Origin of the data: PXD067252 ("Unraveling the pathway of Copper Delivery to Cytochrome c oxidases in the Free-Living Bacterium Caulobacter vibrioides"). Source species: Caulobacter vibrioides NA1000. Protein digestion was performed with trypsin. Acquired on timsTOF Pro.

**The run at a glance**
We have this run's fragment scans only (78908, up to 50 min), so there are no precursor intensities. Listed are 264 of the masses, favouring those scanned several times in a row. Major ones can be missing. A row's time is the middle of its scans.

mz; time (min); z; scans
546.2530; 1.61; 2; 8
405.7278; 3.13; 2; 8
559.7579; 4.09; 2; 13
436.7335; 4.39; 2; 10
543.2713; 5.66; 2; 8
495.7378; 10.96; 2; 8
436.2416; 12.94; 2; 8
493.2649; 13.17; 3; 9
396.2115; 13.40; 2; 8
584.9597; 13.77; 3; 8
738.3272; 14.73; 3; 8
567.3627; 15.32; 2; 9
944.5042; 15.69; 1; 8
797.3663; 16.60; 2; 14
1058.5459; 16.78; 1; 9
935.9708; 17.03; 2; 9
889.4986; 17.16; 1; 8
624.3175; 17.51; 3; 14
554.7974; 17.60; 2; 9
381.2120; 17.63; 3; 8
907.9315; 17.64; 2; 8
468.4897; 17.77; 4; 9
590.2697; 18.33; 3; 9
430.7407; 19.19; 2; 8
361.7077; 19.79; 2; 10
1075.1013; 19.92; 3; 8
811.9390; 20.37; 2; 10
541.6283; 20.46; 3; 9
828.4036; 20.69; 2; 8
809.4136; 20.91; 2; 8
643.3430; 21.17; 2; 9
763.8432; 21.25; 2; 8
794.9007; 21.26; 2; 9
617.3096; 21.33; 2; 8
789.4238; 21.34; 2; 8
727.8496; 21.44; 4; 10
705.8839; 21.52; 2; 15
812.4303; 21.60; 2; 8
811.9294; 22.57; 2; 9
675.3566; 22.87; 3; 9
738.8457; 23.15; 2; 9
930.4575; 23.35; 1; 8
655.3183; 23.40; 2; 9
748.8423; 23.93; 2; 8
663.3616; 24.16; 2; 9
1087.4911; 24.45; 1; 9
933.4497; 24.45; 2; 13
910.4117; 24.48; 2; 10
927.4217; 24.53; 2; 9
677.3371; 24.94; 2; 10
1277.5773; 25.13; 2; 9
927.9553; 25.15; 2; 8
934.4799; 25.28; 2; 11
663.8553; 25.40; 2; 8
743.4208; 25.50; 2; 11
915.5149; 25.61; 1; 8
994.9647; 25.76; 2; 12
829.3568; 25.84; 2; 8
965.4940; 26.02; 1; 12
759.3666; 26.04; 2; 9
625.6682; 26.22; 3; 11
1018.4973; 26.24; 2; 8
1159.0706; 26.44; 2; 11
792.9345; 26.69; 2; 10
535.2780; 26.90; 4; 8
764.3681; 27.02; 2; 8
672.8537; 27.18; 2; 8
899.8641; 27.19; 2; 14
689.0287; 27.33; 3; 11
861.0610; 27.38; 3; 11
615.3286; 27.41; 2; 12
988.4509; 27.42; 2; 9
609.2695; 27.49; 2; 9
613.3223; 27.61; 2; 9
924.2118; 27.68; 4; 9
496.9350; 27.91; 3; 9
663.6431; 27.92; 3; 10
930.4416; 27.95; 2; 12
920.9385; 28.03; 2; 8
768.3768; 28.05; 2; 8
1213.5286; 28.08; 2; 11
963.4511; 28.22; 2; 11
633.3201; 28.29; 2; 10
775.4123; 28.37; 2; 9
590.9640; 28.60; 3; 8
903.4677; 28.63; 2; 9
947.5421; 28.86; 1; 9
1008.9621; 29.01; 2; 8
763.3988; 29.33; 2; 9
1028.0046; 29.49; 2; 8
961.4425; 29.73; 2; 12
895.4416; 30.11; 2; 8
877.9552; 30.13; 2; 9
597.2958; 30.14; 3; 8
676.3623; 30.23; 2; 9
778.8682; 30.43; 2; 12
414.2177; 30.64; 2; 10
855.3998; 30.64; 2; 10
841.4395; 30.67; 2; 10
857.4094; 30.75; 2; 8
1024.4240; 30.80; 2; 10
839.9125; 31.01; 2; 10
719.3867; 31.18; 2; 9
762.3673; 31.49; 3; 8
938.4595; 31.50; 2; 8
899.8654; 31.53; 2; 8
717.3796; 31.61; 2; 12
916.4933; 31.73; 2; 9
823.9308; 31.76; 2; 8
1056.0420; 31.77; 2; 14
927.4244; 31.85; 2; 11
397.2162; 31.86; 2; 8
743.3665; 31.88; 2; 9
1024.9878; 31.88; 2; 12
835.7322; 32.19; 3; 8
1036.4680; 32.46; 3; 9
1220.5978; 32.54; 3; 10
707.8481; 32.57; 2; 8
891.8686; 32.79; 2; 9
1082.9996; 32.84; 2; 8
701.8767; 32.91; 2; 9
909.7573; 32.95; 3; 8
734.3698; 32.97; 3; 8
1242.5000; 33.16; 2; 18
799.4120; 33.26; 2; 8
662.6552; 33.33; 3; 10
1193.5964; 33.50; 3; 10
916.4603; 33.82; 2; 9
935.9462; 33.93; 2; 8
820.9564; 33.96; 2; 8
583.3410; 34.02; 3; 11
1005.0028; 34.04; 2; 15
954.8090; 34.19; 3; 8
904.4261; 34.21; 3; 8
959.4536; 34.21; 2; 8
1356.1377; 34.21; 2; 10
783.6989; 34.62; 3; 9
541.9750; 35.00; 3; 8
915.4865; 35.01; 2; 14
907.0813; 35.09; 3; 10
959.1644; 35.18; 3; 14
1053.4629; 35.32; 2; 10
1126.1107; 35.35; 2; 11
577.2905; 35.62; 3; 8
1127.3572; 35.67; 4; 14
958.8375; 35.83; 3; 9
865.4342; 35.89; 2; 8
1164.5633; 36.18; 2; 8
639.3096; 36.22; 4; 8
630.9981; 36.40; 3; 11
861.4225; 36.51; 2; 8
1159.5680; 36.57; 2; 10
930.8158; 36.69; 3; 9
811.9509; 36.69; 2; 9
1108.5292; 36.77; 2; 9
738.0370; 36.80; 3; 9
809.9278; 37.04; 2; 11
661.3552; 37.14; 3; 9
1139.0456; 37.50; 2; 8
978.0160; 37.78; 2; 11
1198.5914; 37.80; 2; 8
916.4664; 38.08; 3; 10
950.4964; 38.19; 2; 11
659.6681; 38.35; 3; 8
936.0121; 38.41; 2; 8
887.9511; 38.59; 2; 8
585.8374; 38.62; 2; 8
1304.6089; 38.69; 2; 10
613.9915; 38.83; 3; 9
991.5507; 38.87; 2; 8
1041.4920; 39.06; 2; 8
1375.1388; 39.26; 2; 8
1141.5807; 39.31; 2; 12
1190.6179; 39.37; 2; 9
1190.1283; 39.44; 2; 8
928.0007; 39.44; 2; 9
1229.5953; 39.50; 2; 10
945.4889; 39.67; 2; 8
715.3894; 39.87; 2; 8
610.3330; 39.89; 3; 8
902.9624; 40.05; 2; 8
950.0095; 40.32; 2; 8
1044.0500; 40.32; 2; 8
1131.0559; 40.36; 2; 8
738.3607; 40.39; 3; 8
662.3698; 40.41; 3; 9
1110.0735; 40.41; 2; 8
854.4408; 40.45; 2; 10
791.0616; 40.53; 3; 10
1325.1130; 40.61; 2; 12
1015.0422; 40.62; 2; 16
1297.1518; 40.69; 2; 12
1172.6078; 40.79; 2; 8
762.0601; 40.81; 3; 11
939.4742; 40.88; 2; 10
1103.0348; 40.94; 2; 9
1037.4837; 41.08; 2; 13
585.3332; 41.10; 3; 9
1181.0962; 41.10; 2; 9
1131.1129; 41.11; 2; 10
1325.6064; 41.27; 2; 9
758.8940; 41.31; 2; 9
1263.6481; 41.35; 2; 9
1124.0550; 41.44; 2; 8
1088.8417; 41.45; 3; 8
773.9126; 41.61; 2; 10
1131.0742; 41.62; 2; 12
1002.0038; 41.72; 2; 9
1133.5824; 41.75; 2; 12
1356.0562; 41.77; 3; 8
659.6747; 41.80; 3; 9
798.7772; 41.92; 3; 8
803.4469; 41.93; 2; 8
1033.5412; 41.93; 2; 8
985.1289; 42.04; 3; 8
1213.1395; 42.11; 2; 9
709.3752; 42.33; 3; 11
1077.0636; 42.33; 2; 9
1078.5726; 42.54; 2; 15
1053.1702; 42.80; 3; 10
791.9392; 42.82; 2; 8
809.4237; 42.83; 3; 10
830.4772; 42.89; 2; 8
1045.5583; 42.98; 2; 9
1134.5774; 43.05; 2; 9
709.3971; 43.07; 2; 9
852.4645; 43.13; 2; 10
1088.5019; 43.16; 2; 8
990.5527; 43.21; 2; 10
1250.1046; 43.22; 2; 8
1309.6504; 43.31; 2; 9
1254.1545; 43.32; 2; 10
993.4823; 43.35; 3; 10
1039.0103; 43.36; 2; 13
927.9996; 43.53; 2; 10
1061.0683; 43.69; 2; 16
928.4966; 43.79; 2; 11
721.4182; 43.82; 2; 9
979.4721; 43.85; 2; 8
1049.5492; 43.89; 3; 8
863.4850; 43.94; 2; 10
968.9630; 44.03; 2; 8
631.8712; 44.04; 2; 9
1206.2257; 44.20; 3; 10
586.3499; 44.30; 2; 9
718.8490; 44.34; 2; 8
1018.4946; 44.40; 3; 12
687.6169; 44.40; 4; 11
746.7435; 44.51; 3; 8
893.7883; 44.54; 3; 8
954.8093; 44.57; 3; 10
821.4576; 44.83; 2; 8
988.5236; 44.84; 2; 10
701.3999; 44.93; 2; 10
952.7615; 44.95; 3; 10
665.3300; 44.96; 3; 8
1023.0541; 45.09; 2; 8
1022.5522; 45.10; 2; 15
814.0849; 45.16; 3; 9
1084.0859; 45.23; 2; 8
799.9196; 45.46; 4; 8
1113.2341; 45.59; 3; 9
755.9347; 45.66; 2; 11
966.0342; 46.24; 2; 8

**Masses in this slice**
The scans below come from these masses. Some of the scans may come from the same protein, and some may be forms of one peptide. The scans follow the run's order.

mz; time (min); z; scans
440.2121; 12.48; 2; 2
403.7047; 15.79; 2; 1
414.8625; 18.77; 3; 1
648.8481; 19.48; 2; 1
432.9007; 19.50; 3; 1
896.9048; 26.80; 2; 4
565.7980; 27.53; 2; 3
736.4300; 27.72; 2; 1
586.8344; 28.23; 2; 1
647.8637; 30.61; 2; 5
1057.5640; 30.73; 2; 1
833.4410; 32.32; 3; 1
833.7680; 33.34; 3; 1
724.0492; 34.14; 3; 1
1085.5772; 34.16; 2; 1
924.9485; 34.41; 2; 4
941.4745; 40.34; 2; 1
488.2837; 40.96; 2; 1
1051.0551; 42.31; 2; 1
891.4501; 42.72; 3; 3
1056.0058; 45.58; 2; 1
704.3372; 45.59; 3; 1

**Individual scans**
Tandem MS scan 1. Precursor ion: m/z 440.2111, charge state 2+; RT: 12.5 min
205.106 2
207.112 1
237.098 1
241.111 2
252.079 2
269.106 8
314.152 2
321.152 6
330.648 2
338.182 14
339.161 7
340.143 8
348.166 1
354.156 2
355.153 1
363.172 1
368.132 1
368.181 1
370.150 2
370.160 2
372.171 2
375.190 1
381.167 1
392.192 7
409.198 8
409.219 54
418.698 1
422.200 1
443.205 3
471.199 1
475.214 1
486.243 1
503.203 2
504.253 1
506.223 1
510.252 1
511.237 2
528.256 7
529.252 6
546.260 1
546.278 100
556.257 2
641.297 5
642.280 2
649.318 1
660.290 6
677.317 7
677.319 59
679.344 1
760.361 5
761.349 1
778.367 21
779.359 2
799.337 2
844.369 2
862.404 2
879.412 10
What each peak is:
| m/z | ion |
|---|---|
| 338.182 | y2 +YR |
| 409.219 | y3 +A |
| 546.278 | y4 +H |
| 677.319 | y5 +M |
| 339.161 | y5++ |
| 778.367 | y6 +T |
| 471.199 | b4 |
| 321.152 | y2-NH3 |
| 392.192 | y3-NH3 |
| 529.252 | y4-NH3 |
| 660.290 | y5-NH3 |
| 330.648 | y5-NH3++ |
| 760.361 | y6-H2O |
| 761.349 | y6-NH3 |
| 443.205 | a4 |
| 879.412 | parent |
| 241.111 | internal MH-CO |
| 269.106 | internal MH |
| 340.143 | internal MHA |
| 503.203 | internal MHAY |
Peptide call: TTMHAYR (confidence 0.99)
Protein: Aspartate--tRNA(Asp/Asn) ligase (aspS, A0A0H3C7V8)

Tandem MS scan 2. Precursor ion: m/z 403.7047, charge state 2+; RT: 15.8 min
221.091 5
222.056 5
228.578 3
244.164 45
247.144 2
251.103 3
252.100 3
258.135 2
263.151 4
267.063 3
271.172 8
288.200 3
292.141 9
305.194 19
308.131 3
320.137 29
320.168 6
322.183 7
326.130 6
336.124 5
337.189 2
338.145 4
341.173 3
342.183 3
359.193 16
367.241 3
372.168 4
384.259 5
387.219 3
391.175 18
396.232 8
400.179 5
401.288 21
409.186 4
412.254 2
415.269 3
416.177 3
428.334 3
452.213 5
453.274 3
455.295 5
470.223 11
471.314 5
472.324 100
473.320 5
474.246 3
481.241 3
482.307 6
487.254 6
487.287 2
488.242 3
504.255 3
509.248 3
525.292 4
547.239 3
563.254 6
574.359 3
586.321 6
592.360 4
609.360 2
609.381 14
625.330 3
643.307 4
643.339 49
What each peak is:
| m/z | ion |
|---|---|
| 244.164 | y2 +PK |
| 359.193 | y3 +D |
| 487.254 | y4 +Q |
| 586.321 | y5 +V |
| 643.339 | y6 +G |
| 221.091 | b2 +YG |
| 563.254 | b5 +VQD |
| 470.223 | y4-NH3 |
| 625.330 | y6-H2O |
Peptide call: YGVQDPK (confidence 0.99)
Protein: Methylmalonyl-CoA mutase MeaA-like protein (CCNA_03177, A0A0H3CCK3)

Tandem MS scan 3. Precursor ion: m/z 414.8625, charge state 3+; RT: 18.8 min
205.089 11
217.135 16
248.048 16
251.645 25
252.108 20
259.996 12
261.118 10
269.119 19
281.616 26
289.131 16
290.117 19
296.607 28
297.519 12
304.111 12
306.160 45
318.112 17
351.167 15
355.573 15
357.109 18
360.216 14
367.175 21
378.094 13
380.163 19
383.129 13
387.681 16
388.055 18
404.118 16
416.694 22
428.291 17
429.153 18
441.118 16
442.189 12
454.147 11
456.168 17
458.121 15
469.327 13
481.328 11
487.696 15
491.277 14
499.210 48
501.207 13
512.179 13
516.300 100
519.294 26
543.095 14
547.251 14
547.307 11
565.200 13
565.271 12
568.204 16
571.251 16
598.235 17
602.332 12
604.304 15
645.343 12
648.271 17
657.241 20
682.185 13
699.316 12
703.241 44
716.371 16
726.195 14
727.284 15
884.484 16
What each peak is:
| m/z | ion |
|---|---|
| 306.160 | y2 +MR |
| 516.300 | y4 +PL |
| 645.343 | y5 +E |
| 716.371 | y6 +A |
| 367.175 | b4 |
| 598.235 | b6 +C[Carbamidomethyl]A |
| 727.284 | b7 +E |
| 289.131 | y2-NH3 |
| 456.168 | internal GTHC[Carbamidomethyl] |
Peptide call: AGTHC[Carbamidomethyl]AEPLMR (confidence 0.99)
Protein: Cysteine desulfurase (CCNA_01936, A0A0H3CAQ0)

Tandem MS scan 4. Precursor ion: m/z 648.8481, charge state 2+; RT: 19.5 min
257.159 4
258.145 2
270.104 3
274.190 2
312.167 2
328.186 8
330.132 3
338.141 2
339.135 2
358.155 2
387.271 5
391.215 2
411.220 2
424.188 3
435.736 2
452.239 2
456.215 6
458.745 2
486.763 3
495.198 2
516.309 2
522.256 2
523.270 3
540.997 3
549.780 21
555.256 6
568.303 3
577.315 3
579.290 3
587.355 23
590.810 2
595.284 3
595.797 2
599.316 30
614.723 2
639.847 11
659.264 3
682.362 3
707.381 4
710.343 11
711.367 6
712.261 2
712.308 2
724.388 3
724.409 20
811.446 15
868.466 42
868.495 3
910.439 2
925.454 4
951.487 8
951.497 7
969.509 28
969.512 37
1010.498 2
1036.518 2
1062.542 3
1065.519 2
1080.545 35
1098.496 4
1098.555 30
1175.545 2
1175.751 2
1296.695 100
What each peak is:
| m/z | ion |
|---|---|
| 274.190 | y2 +VR |
| 387.271 | y3 +L |
| 516.309 | y4 +E |
| 587.355 | y5 +A |
| 724.409 | y6 +H |
| 811.446 | y7 +S |
| 868.466 | y8 +G |
| 969.512 | y9 +T |
| 1098.555 | y10 +E |
| 549.780 | y10++ |
| 599.316 | y11++ +V |
| 328.186 | b3 +VVE |
| 710.343 | b7 |
| 910.439 | b9 +AE |
| 257.159 | y2-NH3 |
| 707.381 | y6-NH3 |
| 951.497 | y9-H2O |
| 1080.545 | y10-H2O |
| 590.810 | y11-NH3++ |
| 411.220 | b4-H2O |
| 639.847 | parent-H2O++ |
| 1296.695 | parent |
Peptide call: VVETGSHAELVR (confidence 0.99)
Protein: Phospholipid-lipopolysaccharide ABC transporter (CCNA_00307, A0A0H3C504)

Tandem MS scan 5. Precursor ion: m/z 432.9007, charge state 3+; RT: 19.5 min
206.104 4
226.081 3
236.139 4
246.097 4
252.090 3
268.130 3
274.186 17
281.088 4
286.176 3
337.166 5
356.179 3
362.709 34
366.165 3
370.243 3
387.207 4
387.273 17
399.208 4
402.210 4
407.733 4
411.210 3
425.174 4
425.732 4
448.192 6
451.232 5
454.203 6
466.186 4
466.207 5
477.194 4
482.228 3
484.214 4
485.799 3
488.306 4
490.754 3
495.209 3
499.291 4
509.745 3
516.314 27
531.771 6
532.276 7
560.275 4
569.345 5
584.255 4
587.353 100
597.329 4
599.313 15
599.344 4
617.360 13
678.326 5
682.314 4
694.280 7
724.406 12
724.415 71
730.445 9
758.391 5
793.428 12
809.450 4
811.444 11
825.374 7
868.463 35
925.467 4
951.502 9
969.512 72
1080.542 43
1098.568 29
Same neutral mass as scan 4, at another charge and at about the same time. Recurring here: scan 4's y4, y5, y6, y7, y8, y9, y10 and y11++.
What each peak is:
| m/z | ion |
|---|---|
| 274.186 | y2 +VR |
| 387.273 | y3 +L |
| 516.314 | y4 +E |
| 587.353 | y5 +A |
| 724.406 | y6 +H |
| 362.709 | y6++ |
| 811.444 | y7 +S |
| 868.463 | y8 +G |
| 969.512 | y9 +T |
| 1098.568 | y10 +E |
| 599.313 | y11++ +V |
| 370.243 | y3-NH3 |
| 499.291 | y4-NH3 |
| 569.345 | y5-H2O |
| 793.428 | y7-H2O |
| 425.732 | y8-H2O++ |
| 951.502 | y9-H2O |
| 1080.542 | y10-H2O |
| 451.232 | internal HAEL |
Peptide call: VVETGSHAELVR (confidence 0.99)
Protein: Phospholipid-lipopolysaccharide ABC transporter (CCNA_00307, A0A0H3C504)

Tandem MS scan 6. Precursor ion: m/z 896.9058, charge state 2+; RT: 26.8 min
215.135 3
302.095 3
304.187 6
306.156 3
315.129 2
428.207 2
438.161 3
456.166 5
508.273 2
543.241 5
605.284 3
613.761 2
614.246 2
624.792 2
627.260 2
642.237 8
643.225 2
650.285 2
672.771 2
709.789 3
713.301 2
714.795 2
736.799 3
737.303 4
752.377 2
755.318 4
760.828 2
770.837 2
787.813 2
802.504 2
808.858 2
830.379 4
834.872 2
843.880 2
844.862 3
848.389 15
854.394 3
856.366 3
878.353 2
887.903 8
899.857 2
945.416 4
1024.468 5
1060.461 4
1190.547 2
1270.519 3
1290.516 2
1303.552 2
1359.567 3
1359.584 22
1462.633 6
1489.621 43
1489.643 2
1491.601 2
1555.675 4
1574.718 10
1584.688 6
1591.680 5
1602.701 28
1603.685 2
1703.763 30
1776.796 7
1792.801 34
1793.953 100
What each peak is:
| m/z | ion |
|---|---|
| 304.187 | y3 +ITA |
| 605.284 | y6 +DGE |
| 945.416 | y9 +PDQ |
| 315.129 | b3 +AQD |
| 428.207 | b4 +L |
| 543.241 | b5 +D |
| 848.389 | b8 +HPA |
| 1060.461 | b10 +PD |
| 1303.552 | b12 +QD |
| 1489.621 | b14 +GE |
| 1602.701 | b15 +I |
| 1703.763 | b16 +T |
| 830.379 | b8-H2O |
| 736.799 | b14-NH3++ |
| 1584.688 | b15-H2O |
| 887.903 | parent-H2O++ |
| 1792.801 | parent |
| 302.095 | internal DGE |
| 306.156 | internal HPA |
| 642.237 | internal PDQDGE |
| 737.303 | b14-NH3++ isotope |
Peptide call: AQDLDHPAPDQDGEITA (confidence 0.99)
Protein: Phospholipid-lipopolysaccharide ABC transporter (CCNA_00307, A0A0H3C504)

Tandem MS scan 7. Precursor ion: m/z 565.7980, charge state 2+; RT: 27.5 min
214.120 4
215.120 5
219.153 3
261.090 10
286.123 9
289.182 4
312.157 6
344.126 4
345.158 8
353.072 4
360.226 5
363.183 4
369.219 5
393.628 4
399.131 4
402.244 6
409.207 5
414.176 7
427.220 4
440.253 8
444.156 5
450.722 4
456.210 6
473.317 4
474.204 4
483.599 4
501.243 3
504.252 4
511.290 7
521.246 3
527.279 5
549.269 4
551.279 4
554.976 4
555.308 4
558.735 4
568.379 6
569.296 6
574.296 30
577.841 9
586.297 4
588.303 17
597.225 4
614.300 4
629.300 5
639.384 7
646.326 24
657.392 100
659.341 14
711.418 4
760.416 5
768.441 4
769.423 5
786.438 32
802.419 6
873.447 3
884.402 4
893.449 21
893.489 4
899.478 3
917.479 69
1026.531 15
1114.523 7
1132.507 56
What each peak is:
| m/z | ion |
|---|---|
| 360.226 | y4 |
| 657.392 | y7 +PSI |
| 786.438 | y8 +E |
| 917.479 | y9 +M |
| 214.120 | b2 +NV |
| 345.158 | b3 +M |
| 474.204 | b4 +E |
| 639.384 | y7-H2O |
| 899.478 | y9-H2O |
| 427.220 | internal EPSI |
| 440.253 | internal PSIAA |
| 511.290 | internal PSIAAA |
Peptide call: NVMEPSIAAAK (confidence 0.99)
Protein: Methylmalonyl-CoA mutase MeaA-like protein (CCNA_03177, A0A0H3CCK3)

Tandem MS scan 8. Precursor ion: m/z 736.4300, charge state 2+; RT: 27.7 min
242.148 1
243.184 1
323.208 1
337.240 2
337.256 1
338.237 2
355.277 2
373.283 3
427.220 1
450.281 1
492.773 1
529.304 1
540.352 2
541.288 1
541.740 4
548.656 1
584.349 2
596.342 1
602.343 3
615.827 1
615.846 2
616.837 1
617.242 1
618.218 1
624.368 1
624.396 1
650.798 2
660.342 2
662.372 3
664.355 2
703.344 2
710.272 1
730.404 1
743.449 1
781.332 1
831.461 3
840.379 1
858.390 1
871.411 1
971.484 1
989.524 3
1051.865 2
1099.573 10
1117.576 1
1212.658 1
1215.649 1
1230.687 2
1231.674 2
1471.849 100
What each peak is:
| m/z | ion |
|---|---|
| 373.283 | y3 +LIK |
| 602.343 | y5 +ND |
| 730.404 | y6 +Q |
| 831.461 | y7 +T |
| 989.524 | y9 +GT |
| 1117.576 | y10 +Q |
| 1230.687 | y11 +L |
| 615.846 | y11++ |
| 355.277 | b3 +KLL |
| 540.352 | b5 +QG |
| 492.773 | b9++ |
| 1099.573 | b10 +D |
| 1212.658 | b11 +L |
| 584.349 | y5-H2O |
| 337.256 | b3-H2O |
| 338.237 | b3-NH3 |
| 624.368 | b6-NH3 |
| 541.288 | b10-H2O++ |
| 1471.849 | parent |
Peptide call: KLLQGTTQNDLIK (confidence 0.99)
Protein: Methylmalonyl-CoA mutase MeaA-like protein (CCNA_03177, A0A0H3CCK3)

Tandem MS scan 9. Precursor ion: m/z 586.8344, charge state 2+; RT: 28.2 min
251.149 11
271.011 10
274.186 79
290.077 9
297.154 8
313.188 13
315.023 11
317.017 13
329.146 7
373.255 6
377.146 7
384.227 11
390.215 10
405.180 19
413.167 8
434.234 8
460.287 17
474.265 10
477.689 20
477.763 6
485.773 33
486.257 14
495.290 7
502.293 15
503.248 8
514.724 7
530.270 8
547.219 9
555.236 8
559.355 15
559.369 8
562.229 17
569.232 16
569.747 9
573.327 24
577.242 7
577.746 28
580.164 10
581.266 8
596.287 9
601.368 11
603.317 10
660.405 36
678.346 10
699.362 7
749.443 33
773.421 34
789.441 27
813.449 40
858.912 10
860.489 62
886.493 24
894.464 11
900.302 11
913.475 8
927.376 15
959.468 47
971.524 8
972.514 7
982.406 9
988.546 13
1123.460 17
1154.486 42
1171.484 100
What each peak is:
| m/z | ion |
|---|---|
| 274.186 | y2 +VR |
| 373.255 | y3 +V |
| 460.287 | y4 +S |
| 559.355 | y5 +V |
| 660.405 | y6 +T |
| 789.441 | y7 +E |
| 860.489 | y8 +A |
| 988.546 | y9 +Q |
| 313.188 | b3 +ALQ |
| 384.227 | b4 +A |
| 971.524 | y9-NH3 |
| 485.773 | y9-H2O++ |
| 486.257 | y9-NH3++ |
| 329.146 | internal QAE |
Peptide call: ALQAETVSVVR (confidence 0.99)
Protein: UrcA family protein (CCNA_03896, A0A0H3IA78)

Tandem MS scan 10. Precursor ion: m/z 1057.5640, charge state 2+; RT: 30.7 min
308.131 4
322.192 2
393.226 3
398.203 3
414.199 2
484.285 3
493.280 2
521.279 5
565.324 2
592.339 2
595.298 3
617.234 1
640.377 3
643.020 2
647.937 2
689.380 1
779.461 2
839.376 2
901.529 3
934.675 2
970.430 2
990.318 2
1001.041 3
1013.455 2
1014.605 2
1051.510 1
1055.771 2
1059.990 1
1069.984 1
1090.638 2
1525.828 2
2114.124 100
What each peak is:
| m/z | ion |
|---|---|
| 484.285 | y4 |
| 640.377 | y6 +GV |
| 322.192 | b3 +LAH |
| 393.226 | b4 +A |
| 521.279 | b6 +AG |
| 689.380 | b8 +AP |
| 901.529 | b10 +VL |
| 1014.605 | b11 +L |
| 565.324 | b12++ +D |
| 2114.124 | parent |
Peptide call: LAHAAGAPVLLDGC[Carbamidomethyl]QGVVHTK (confidence 0.90)
Protein: Cysteine desulfurase (CCNA_01936, A0A0H3CAQ0)

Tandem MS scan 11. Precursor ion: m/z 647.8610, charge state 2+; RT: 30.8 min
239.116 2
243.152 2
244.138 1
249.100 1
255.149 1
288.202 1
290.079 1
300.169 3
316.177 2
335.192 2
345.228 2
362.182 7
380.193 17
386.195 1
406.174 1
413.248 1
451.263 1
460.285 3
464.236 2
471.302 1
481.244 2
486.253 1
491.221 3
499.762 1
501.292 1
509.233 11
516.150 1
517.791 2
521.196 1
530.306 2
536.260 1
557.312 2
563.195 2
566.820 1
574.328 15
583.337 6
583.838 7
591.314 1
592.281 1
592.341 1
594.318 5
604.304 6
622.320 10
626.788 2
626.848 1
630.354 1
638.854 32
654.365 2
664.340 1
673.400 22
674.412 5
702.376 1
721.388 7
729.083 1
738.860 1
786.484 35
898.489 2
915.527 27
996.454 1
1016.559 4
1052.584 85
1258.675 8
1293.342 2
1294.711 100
What each peak is:
| m/z | ion |
|---|---|
| 288.202 | y2 +LR |
| 460.285 | y4 +TA |
| 574.328 | y5 +N |
| 673.400 | y6 +V |
| 786.484 | y7 +L |
| 915.527 | y8 +E |
| 1052.584 | y9 +H |
| 583.337 | y10++ +L |
| 380.193 | b3 +ELH |
| 509.233 | b4 +E |
| 622.320 | b5 +L |
| 721.388 | b6 +V |
| 898.489 | y8-NH3 |
| 517.791 | y9-H2O++ |
| 362.182 | b3-H2O |
| 491.221 | b4-H2O |
| 604.304 | b5-H2O |
| 481.244 | a4 |
| 638.854 | parent-H2O++ |
| 1294.711 | parent |
| 583.838 | y10++ isotope |
Peptide call: ELHELVNTALR (confidence 0.99)
Protein: GntR-family transcriptional regulator (CCNA_00824, A0A0H3C5M5)

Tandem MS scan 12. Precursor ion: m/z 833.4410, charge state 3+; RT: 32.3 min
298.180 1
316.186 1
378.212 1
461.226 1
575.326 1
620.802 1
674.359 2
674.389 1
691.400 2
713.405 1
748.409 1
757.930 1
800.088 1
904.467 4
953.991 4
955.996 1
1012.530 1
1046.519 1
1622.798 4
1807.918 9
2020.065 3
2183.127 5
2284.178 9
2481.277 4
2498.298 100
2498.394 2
What each peak is:
| m/z | ion |
|---|---|
| 1046.519 | y10 |
| 620.802 | y12++ +GH |
| 1622.798 | y16 |
| 1807.918 | y18 +GK |
| 904.467 | y18++ |
| 953.991 | y19++ +V |
| 2020.065 | y20 +L |
| 2183.127 | y21 +Y |
| 2284.178 | y22 +T |
| 316.186 | b3 +TLT |
| 691.400 | b6 +YLV |
| 748.409 | b7 +G |
| 955.996 | b19++ |
| 298.180 | b3-H2O |
| 2498.298 | parent |
Peptide call: TLTYLVGKPGLDGHSNGAEQIATR (confidence 0.90)
Protein: Methylmalonyl-CoA mutase MeaA-like protein (CCNA_03177, A0A0H3CCK3)

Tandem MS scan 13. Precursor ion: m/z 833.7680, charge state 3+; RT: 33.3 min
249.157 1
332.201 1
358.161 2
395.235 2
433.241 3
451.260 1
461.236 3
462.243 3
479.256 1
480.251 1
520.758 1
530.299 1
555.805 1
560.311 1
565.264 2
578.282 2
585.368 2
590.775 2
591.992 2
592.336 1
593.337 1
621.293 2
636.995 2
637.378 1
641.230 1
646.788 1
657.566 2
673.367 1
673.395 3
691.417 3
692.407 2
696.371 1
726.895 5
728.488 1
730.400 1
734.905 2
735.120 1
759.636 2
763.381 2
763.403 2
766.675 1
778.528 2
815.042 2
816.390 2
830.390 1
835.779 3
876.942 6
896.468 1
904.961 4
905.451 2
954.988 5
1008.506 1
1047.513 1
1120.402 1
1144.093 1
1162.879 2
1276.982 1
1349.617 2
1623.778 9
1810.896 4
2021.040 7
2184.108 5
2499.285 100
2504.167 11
Relative to scan 12, this peptide measures about 0.98 Da heavier. Shifted by that mass, divided by the ion's charge: that scan's y10 to 1047.513, y12++ to 621.293, y16 to 1623.778, y18++ to 904.961, y20 to 2021.040.
What each peak is:
| m/z | ion |
|---|---|
| 1047.513 | y10 |
| 621.293 | y12++ +GH |
| 1623.778 | y16 |
| 904.961 | y18++ +GK |
| 2021.040 | y20 +LV |
| 2184.108 | y21 +Y |
| 479.256 | b4 |
| 592.336 | b5 +L |
| 726.895 | b14++ |
| 461.236 | b4-H2O |
| 673.395 | b6-H2O |
| 730.400 | b7-H2O |
| 451.260 | a4 |
| 2499.285 | parent |
Peptide call: TLTYLVGKPGLDGHSN[Deamidated]GAEQIATR (confidence 0.55) / TLTYLVGKPGLDGHSNGAEQ[Deamidated]IATR (confidence 0.15)
Protein: Methylmalonyl-CoA mutase MeaA-like protein (CCNA_03177, A0A0H3CCK3), if the peptide is right

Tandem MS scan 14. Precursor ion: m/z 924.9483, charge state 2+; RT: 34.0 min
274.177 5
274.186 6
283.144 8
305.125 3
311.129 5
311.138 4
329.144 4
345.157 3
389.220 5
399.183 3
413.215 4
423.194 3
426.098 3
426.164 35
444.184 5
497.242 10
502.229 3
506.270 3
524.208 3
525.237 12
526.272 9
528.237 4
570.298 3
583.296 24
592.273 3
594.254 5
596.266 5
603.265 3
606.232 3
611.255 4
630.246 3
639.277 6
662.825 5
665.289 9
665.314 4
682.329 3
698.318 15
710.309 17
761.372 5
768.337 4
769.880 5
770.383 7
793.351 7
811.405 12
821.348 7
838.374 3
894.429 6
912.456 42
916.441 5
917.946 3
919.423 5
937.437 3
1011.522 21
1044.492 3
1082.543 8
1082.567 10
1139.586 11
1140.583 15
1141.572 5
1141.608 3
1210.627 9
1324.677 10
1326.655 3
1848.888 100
What each peak is:
| m/z | ion |
|---|---|
| 274.186 | y2 +VR |
| 389.220 | y3 +D |
| 526.272 | y4 +H |
| 583.296 | y5 +G |
| 698.318 | y6 +D |
| 811.405 | y7 +I |
| 912.456 | y8 +T |
| 1011.522 | y9 +V |
| 506.270 | y9++ |
| 1082.567 | y10 +A |
| 1139.586 | y11 +G |
| 570.298 | y11++ |
| 1210.627 | y12 +A |
| 1324.677 | y13 +N |
| 662.825 | y13++ |
| 769.880 | y15++ +DV |
| 311.138 | b2 +FY |
| 426.164 | b3 +D |
| 525.237 | b4 +V |
| 639.277 | b5 +N |
| 710.309 | b6 +A |
| 838.374 | b8 +GA |
| 937.437 | b9 +V |
| 894.429 | y8-H2O |
| 761.372 | y15-NH3++ |
| 821.348 | b8-NH3 |
| 919.423 | b9-H2O |
| 283.144 | a2 |
| 497.242 | a4 |
| 916.441 | parent-NH3++ |
| 1848.888 | parent |
| 329.144 | internal DVN |
| 770.383 | y15++ isotope |
| 1140.583 | y11 isotope |
Peptide call: FYDVNAGAVTIDGHDVR (confidence 0.99)
Protein: Phospholipid-lipopolysaccharide ABC transporter (CCNA_00307, A0A0H3C504)

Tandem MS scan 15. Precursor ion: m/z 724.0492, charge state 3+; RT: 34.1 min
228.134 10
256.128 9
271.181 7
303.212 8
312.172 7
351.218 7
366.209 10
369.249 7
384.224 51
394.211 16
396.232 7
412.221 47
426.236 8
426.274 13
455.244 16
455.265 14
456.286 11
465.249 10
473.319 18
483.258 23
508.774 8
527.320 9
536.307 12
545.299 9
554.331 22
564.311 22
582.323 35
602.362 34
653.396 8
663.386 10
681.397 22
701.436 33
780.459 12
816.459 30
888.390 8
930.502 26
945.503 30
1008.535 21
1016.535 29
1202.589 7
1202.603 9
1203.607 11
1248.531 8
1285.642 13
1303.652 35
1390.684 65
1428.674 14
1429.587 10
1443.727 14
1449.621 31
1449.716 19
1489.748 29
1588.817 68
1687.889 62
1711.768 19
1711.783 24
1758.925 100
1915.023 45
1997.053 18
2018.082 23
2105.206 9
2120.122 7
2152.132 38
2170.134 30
What each peak is:
| m/z | ion |
|---|---|
| 303.212 | y2 +KR |
| 473.319 | y4 +AV |
| 602.362 | y5 +E |
| 701.436 | y6 +V |
| 351.218 | y6++ |
| 816.459 | y7 +D |
| 945.503 | y8 +E |
| 1016.535 | y9 +A |
| 508.774 | y9++ |
| 1202.603 | y11 +GE |
| 1303.652 | y12 +T |
| 1390.684 | y13 +S |
| 1489.748 | y14 +V |
| 1588.817 | y15 +V |
| 1687.889 | y16 +V |
| 1758.925 | y17 +A |
| 1915.023 | y19 +GV |
| 1008.535 | y20++ +T |
| 256.128 | b3 +GPT |
| 412.221 | b5 +GV |
| 483.258 | b6 +A |
| 582.323 | b7 +V |
| 681.397 | b8 +V |
| 780.459 | b9 +V |
| 456.286 | y4-NH3 |
| 1285.642 | y12-H2O |
| 394.211 | b5-H2O |
| 465.249 | b6-H2O |
| 564.311 | b7-H2O |
| 663.386 | b8-H2O |
| 228.134 | a3 |
| 384.224 | a5 |
| 455.265 | a6 |
| 554.331 | a7 |
| 653.396 | a8 |
| 2170.134 | parent |
| 369.249 | internal VAVV |
| 426.236 | internal PTGVA |
| 1203.607 | y11 isotope |
Peptide call: GPTGVAVVVSTGEAEDVEAVKR (confidence 0.99)
Protein: Methylmalonyl-CoA mutase MeaA-like protein (CCNA_03177, A0A0H3CCK3)

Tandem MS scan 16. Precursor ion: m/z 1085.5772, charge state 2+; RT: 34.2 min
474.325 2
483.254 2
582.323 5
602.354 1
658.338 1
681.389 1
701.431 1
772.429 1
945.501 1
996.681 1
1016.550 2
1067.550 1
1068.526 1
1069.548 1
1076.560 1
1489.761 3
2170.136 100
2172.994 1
The same neutral mass as scan 15, in a different charge state and at about the same time. Recurring here: that scan's b6, b7, b8, y5, y6, y8, y9 and y14.
What each peak is:
| m/z | ion |
|---|---|
| 602.354 | y5 |
| 701.431 | y6 +V |
| 945.501 | y8 +ED |
| 1016.550 | y9 +A |
| 1489.761 | y14 |
| 483.254 | b6 |
| 582.323 | b7 +V |
| 681.389 | b8 +V |
| 1076.560 | parent-H2O++ |
| 2170.136 | parent |
Peptide call: GPTGVAVVVSTGEAEDVEAVKR (confidence 0.90)
Protein: Methylmalonyl-CoA mutase MeaA-like protein (CCNA_03177, A0A0H3CCK3)

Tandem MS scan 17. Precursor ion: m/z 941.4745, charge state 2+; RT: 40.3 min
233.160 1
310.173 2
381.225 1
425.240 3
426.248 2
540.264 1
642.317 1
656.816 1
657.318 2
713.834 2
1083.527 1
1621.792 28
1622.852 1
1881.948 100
What each peak is:
| m/z | ion |
|---|---|
| 310.173 | y2 +YK |
| 1621.792 | y14 |
| 1881.948 | parent |
| 425.240 | internal PVLD |
| 540.264 | internal PVLDD |
Peptide call: FIPVLDDGRLDMEAYK (confidence 0.60)
Protein: Cysteine desulfurase (CCNA_01936, A0A0H3CAQ0), if the peptide is right

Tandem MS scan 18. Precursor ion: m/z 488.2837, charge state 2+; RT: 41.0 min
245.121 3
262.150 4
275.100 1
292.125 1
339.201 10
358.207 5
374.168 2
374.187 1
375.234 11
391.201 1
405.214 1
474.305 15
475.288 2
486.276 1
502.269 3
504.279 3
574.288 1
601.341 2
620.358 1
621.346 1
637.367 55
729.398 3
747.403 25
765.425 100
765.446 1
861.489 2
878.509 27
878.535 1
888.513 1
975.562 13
What each peak is: no ion series assigned
Peptide call: unknown

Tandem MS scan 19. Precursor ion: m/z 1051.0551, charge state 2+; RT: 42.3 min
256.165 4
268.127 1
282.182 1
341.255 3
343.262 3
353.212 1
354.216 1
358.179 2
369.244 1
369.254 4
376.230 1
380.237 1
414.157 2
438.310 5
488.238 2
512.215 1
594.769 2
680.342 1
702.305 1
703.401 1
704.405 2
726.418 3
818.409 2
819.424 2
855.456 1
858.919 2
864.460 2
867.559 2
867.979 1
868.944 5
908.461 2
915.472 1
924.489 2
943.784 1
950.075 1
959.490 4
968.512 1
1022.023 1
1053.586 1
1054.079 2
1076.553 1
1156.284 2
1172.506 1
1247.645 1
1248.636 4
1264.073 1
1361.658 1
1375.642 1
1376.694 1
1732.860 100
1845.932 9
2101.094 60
What each peak is:
| m/z | ion |
|---|---|
| 703.401 | y7 |
| 1076.553 | y10 +EMI |
| 1247.645 | y13 +GGG |
| 818.409 | y16++ +PYQ |
| 1732.860 | y17 +P |
| 1845.932 | y18 +L |
| 256.165 | b3 +LAA |
| 369.254 | b4 +L |
| 726.418 | b7 +PPY |
| 968.512 | b10 +QGG |
| 341.255 | a4 |
| 2101.094 | parent |
| 282.182 | internal ALP |
| 358.179 | internal PPY |
Peptide call: LAALPPYQGGGEMIASVALDK (confidence 0.90)
Protein: Cysteine desulfurase (CCNA_01936, A0A0H3CAQ0)

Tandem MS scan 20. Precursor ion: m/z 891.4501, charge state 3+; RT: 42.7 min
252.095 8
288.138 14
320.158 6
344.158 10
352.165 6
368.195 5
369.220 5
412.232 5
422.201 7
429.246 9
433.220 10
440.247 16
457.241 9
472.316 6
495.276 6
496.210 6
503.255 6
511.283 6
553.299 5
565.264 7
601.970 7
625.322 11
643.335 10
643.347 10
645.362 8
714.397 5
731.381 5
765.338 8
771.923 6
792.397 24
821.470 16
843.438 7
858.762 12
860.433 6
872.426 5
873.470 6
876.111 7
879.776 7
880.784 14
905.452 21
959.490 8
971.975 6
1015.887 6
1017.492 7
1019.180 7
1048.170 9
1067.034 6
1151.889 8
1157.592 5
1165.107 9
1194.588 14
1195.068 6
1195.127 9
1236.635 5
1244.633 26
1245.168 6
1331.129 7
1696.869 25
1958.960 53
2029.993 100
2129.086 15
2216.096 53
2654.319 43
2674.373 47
What each peak is:
| m/z | ion |
|---|---|
| 472.316 | y4 |
| 821.470 | y7 +PDH |
| 792.397 | y14++ |
| 1696.869 | y15 +L |
| 1958.960 | y17 +FD |
| 2029.993 | y18 +A |
| 2129.086 | y19 +V |
| 2216.096 | y20 +S |
| 1165.107 | y21++ +L |
| 344.158 | b4 |
| 457.241 | b5 +L |
| 643.335 | b7 +SV |
| 625.322 | b7-H2O |
| 843.438 | b9-H2O |
| 429.246 | a5 |
Peptide call: GQTGLSVAFDLPTQTGYDPDHILAR (confidence 0.90)
Protein: Methylmalonyl-CoA mutase MeaA-like protein (CCNA_03177, A0A0H3CCK3)

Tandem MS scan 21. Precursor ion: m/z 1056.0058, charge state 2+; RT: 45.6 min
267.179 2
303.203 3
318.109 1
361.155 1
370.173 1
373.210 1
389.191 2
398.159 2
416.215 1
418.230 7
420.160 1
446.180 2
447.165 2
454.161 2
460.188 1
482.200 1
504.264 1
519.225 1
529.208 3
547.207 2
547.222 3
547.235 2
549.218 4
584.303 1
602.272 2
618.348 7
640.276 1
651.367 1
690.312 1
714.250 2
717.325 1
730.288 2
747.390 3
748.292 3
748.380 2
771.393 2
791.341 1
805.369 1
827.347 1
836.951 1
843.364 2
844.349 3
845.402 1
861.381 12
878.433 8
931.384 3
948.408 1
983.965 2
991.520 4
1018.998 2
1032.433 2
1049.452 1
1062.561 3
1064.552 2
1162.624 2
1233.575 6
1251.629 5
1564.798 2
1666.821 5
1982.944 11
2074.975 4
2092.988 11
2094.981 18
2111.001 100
What each peak is:
| m/z | ion |
|---|---|
| 303.203 | y3 +GVK |
| 418.230 | y4 +D |
| 618.348 | y6 +SL |
| 747.390 | y7 +E |
| 878.433 | y8 +M |
| 991.520 | y9 +I |
| 1062.561 | y10 +A |
| 1564.798 | y15 |
| 1982.944 | y19 |
| 547.222 | b6 |
| 748.292 | b8 +SN |
| 861.381 | b9 +L |
| 948.408 | b10 +S |
| 1049.452 | b11 +T |
| 1233.575 | b13 +AI |
| 1018.998 | y20-NH3++ |
| 529.208 | b6-H2O |
| 730.288 | b8-H2O |
| 843.364 | b9-H2O |
| 844.349 | b9-NH3 |
| 931.384 | b10-NH3 |
| 1032.433 | b11-NH3 |
| 519.225 | a6 |
| 2111.001 | parent |
| 373.210 | internal LSTA |
| 416.215 | internal TSNL |
Peptide call: GAMGETSNLSTAIMESLDGVK (confidence 0.99)
Protein: Phospholipid-lipopolysaccharide ABC transporter (CCNA_00307, A0A0H3C504)

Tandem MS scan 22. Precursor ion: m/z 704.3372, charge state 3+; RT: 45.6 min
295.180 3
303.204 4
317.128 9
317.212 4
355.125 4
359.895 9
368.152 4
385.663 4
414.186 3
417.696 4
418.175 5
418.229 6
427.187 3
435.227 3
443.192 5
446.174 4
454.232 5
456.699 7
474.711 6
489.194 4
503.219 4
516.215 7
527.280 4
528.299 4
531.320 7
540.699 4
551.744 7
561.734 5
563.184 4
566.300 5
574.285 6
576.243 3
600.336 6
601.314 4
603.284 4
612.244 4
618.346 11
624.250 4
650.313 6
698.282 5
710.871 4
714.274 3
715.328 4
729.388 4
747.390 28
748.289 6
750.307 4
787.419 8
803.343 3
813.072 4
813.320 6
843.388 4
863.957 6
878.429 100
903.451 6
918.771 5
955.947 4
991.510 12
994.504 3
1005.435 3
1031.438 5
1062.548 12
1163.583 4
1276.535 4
The same neutral mass as scan 21, in a different charge state and at about the same time. Shared peaks include scan 21's b8, y3, y4, y6, y7, y8, y9 and y10.
What each peak is:
| m/z | ion |
|---|---|
| 303.204 | y3 +GVK |
| 418.229 | y4 +D |
| 531.320 | y5 +L |
| 618.346 | y6 +S |
| 747.390 | y7 +E |
| 878.429 | y8 +M |
| 991.510 | y9 +I |
| 1062.548 | y10 +A |
| 1163.583 | y11 +T |
| 317.128 | b4 |
| 446.174 | b5 +E |
| 748.289 | b8 +TSN |
| 600.336 | y6-H2O |
| 601.314 | y6-NH3 |
| 729.388 | y7-H2O |
| 1031.438 | b11-H2O |
| 418.175 | a5 |
Peptide call: GAMGETSNLSTAIMESLDGVK (confidence 0.99)
Protein: Phospholipid-lipopolysaccharide ABC transporter (CCNA_00307, A0A0H3C504)

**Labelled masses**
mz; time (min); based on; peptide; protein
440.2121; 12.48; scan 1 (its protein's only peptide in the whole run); TTMHAYR; aspS (rests on one peptide)
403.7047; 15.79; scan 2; YGVQDPK; Methylmalonyl-CoA mutase MeaA-like protein (A0A0H3CCK3)
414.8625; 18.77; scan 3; AGTHC[Carbamidomethyl]AEPLMR; Cysteine desulfurase (A0A0H3CAQ0)
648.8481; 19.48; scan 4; VVETGSHAELVR; Phospholipid-lipopolysaccharide ABC transporter (A0A0H3C504)
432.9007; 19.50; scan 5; VVETGSHAELVR; Phospholipid-lipopolysaccharide ABC transporter (A0A0H3C504)
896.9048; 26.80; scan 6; AQDLDHPAPDQDGEITA; Phospholipid-lipopolysaccharide ABC transporter (A0A0H3C504)
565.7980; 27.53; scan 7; NVMEPSIAAAK; Methylmalonyl-CoA mutase MeaA-like protein (A0A0H3CCK3)
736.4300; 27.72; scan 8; KLLQGTTQNDLIK; Methylmalonyl-CoA mutase MeaA-like protein (A0A0H3CCK3)
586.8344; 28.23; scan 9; ALQAETVSVVR; UrcA family protein (A0A0H3IA78)
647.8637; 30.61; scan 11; ELHELVNTALR; GntR-family transcriptional regulator (A0A0H3C5M5)
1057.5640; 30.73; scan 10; LAHAAGAPVLLDGC[Carbamidomethyl]QGVVHTK; Cysteine desulfurase (A0A0H3CAQ0)
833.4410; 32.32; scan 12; TLTYLVGKPGLDGHSNGAEQIATR; Methylmalonyl-CoA mutase MeaA-like protein (A0A0H3CCK3)
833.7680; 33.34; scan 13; TLTYLVGKPGLDGHSN[Deamidated]GAEQIATR (uncertain); Methylmalonyl-CoA mutase MeaA-like protein (A0A0H3CCK3), if the peptide is right
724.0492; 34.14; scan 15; GPTGVAVVVSTGEAEDVEAVKR; Methylmalonyl-CoA mutase MeaA-like protein (A0A0H3CCK3)
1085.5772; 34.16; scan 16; GPTGVAVVVSTGEAEDVEAVKR; Methylmalonyl-CoA mutase MeaA-like protein (A0A0H3CCK3)
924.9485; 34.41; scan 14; FYDVNAGAVTIDGHDVR; Phospholipid-lipopolysaccharide ABC transporter (A0A0H3C504)
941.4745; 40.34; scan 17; FIPVLDDGRLDMEAYK (uncertain); Cysteine desulfurase (A0A0H3CAQ0), if the peptide is right
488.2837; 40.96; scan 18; unknown; -
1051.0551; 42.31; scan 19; LAALPPYQGGGEMIASVALDK; Cysteine desulfurase (A0A0H3CAQ0)
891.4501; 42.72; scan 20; GQTGLSVAFDLPTQTGYDPDHILAR; Methylmalonyl-CoA mutase MeaA-like protein (A0A0H3CCK3)
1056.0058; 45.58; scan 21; GAMGETSNLSTAIMESLDGVK; Phospholipid-lipopolysaccharide ABC transporter (A0A0H3C504)
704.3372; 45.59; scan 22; GAMGETSNLSTAIMESLDGVK; Phospholipid-lipopolysaccharide ABC transporter (A0A0H3C504)

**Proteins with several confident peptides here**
- Scans 2, 7, 8, 12, 15, 16 and 20: 6 peptides of Methylmalonyl-CoA mutase MeaA-like protein (CCNA_03177, A0A0H3CCK3). These scans cover residues 39-63, 120-132, 250-256, 464-474, 495-516 and 528-551 of its 662 residues. Scan 13 may belong here too.
- Scans 3, 10 and 19: 3 peptides of Cysteine desulfurase (CCNA_01936, A0A0H3CAQ0). These scans cover residues 191-211, 245-265 and 362-372 of its 408 residues. Scan 17 may belong here too.
- Scans 4, 5, 6, 14, 21 and 22: 4 peptides of Phospholipid-lipopolysaccharide ABC transporter (CCNA_00307, A0A0H3C504). These scans cover residues 198-218, 406-422, 569-580 and 591-607 of its 607 residues.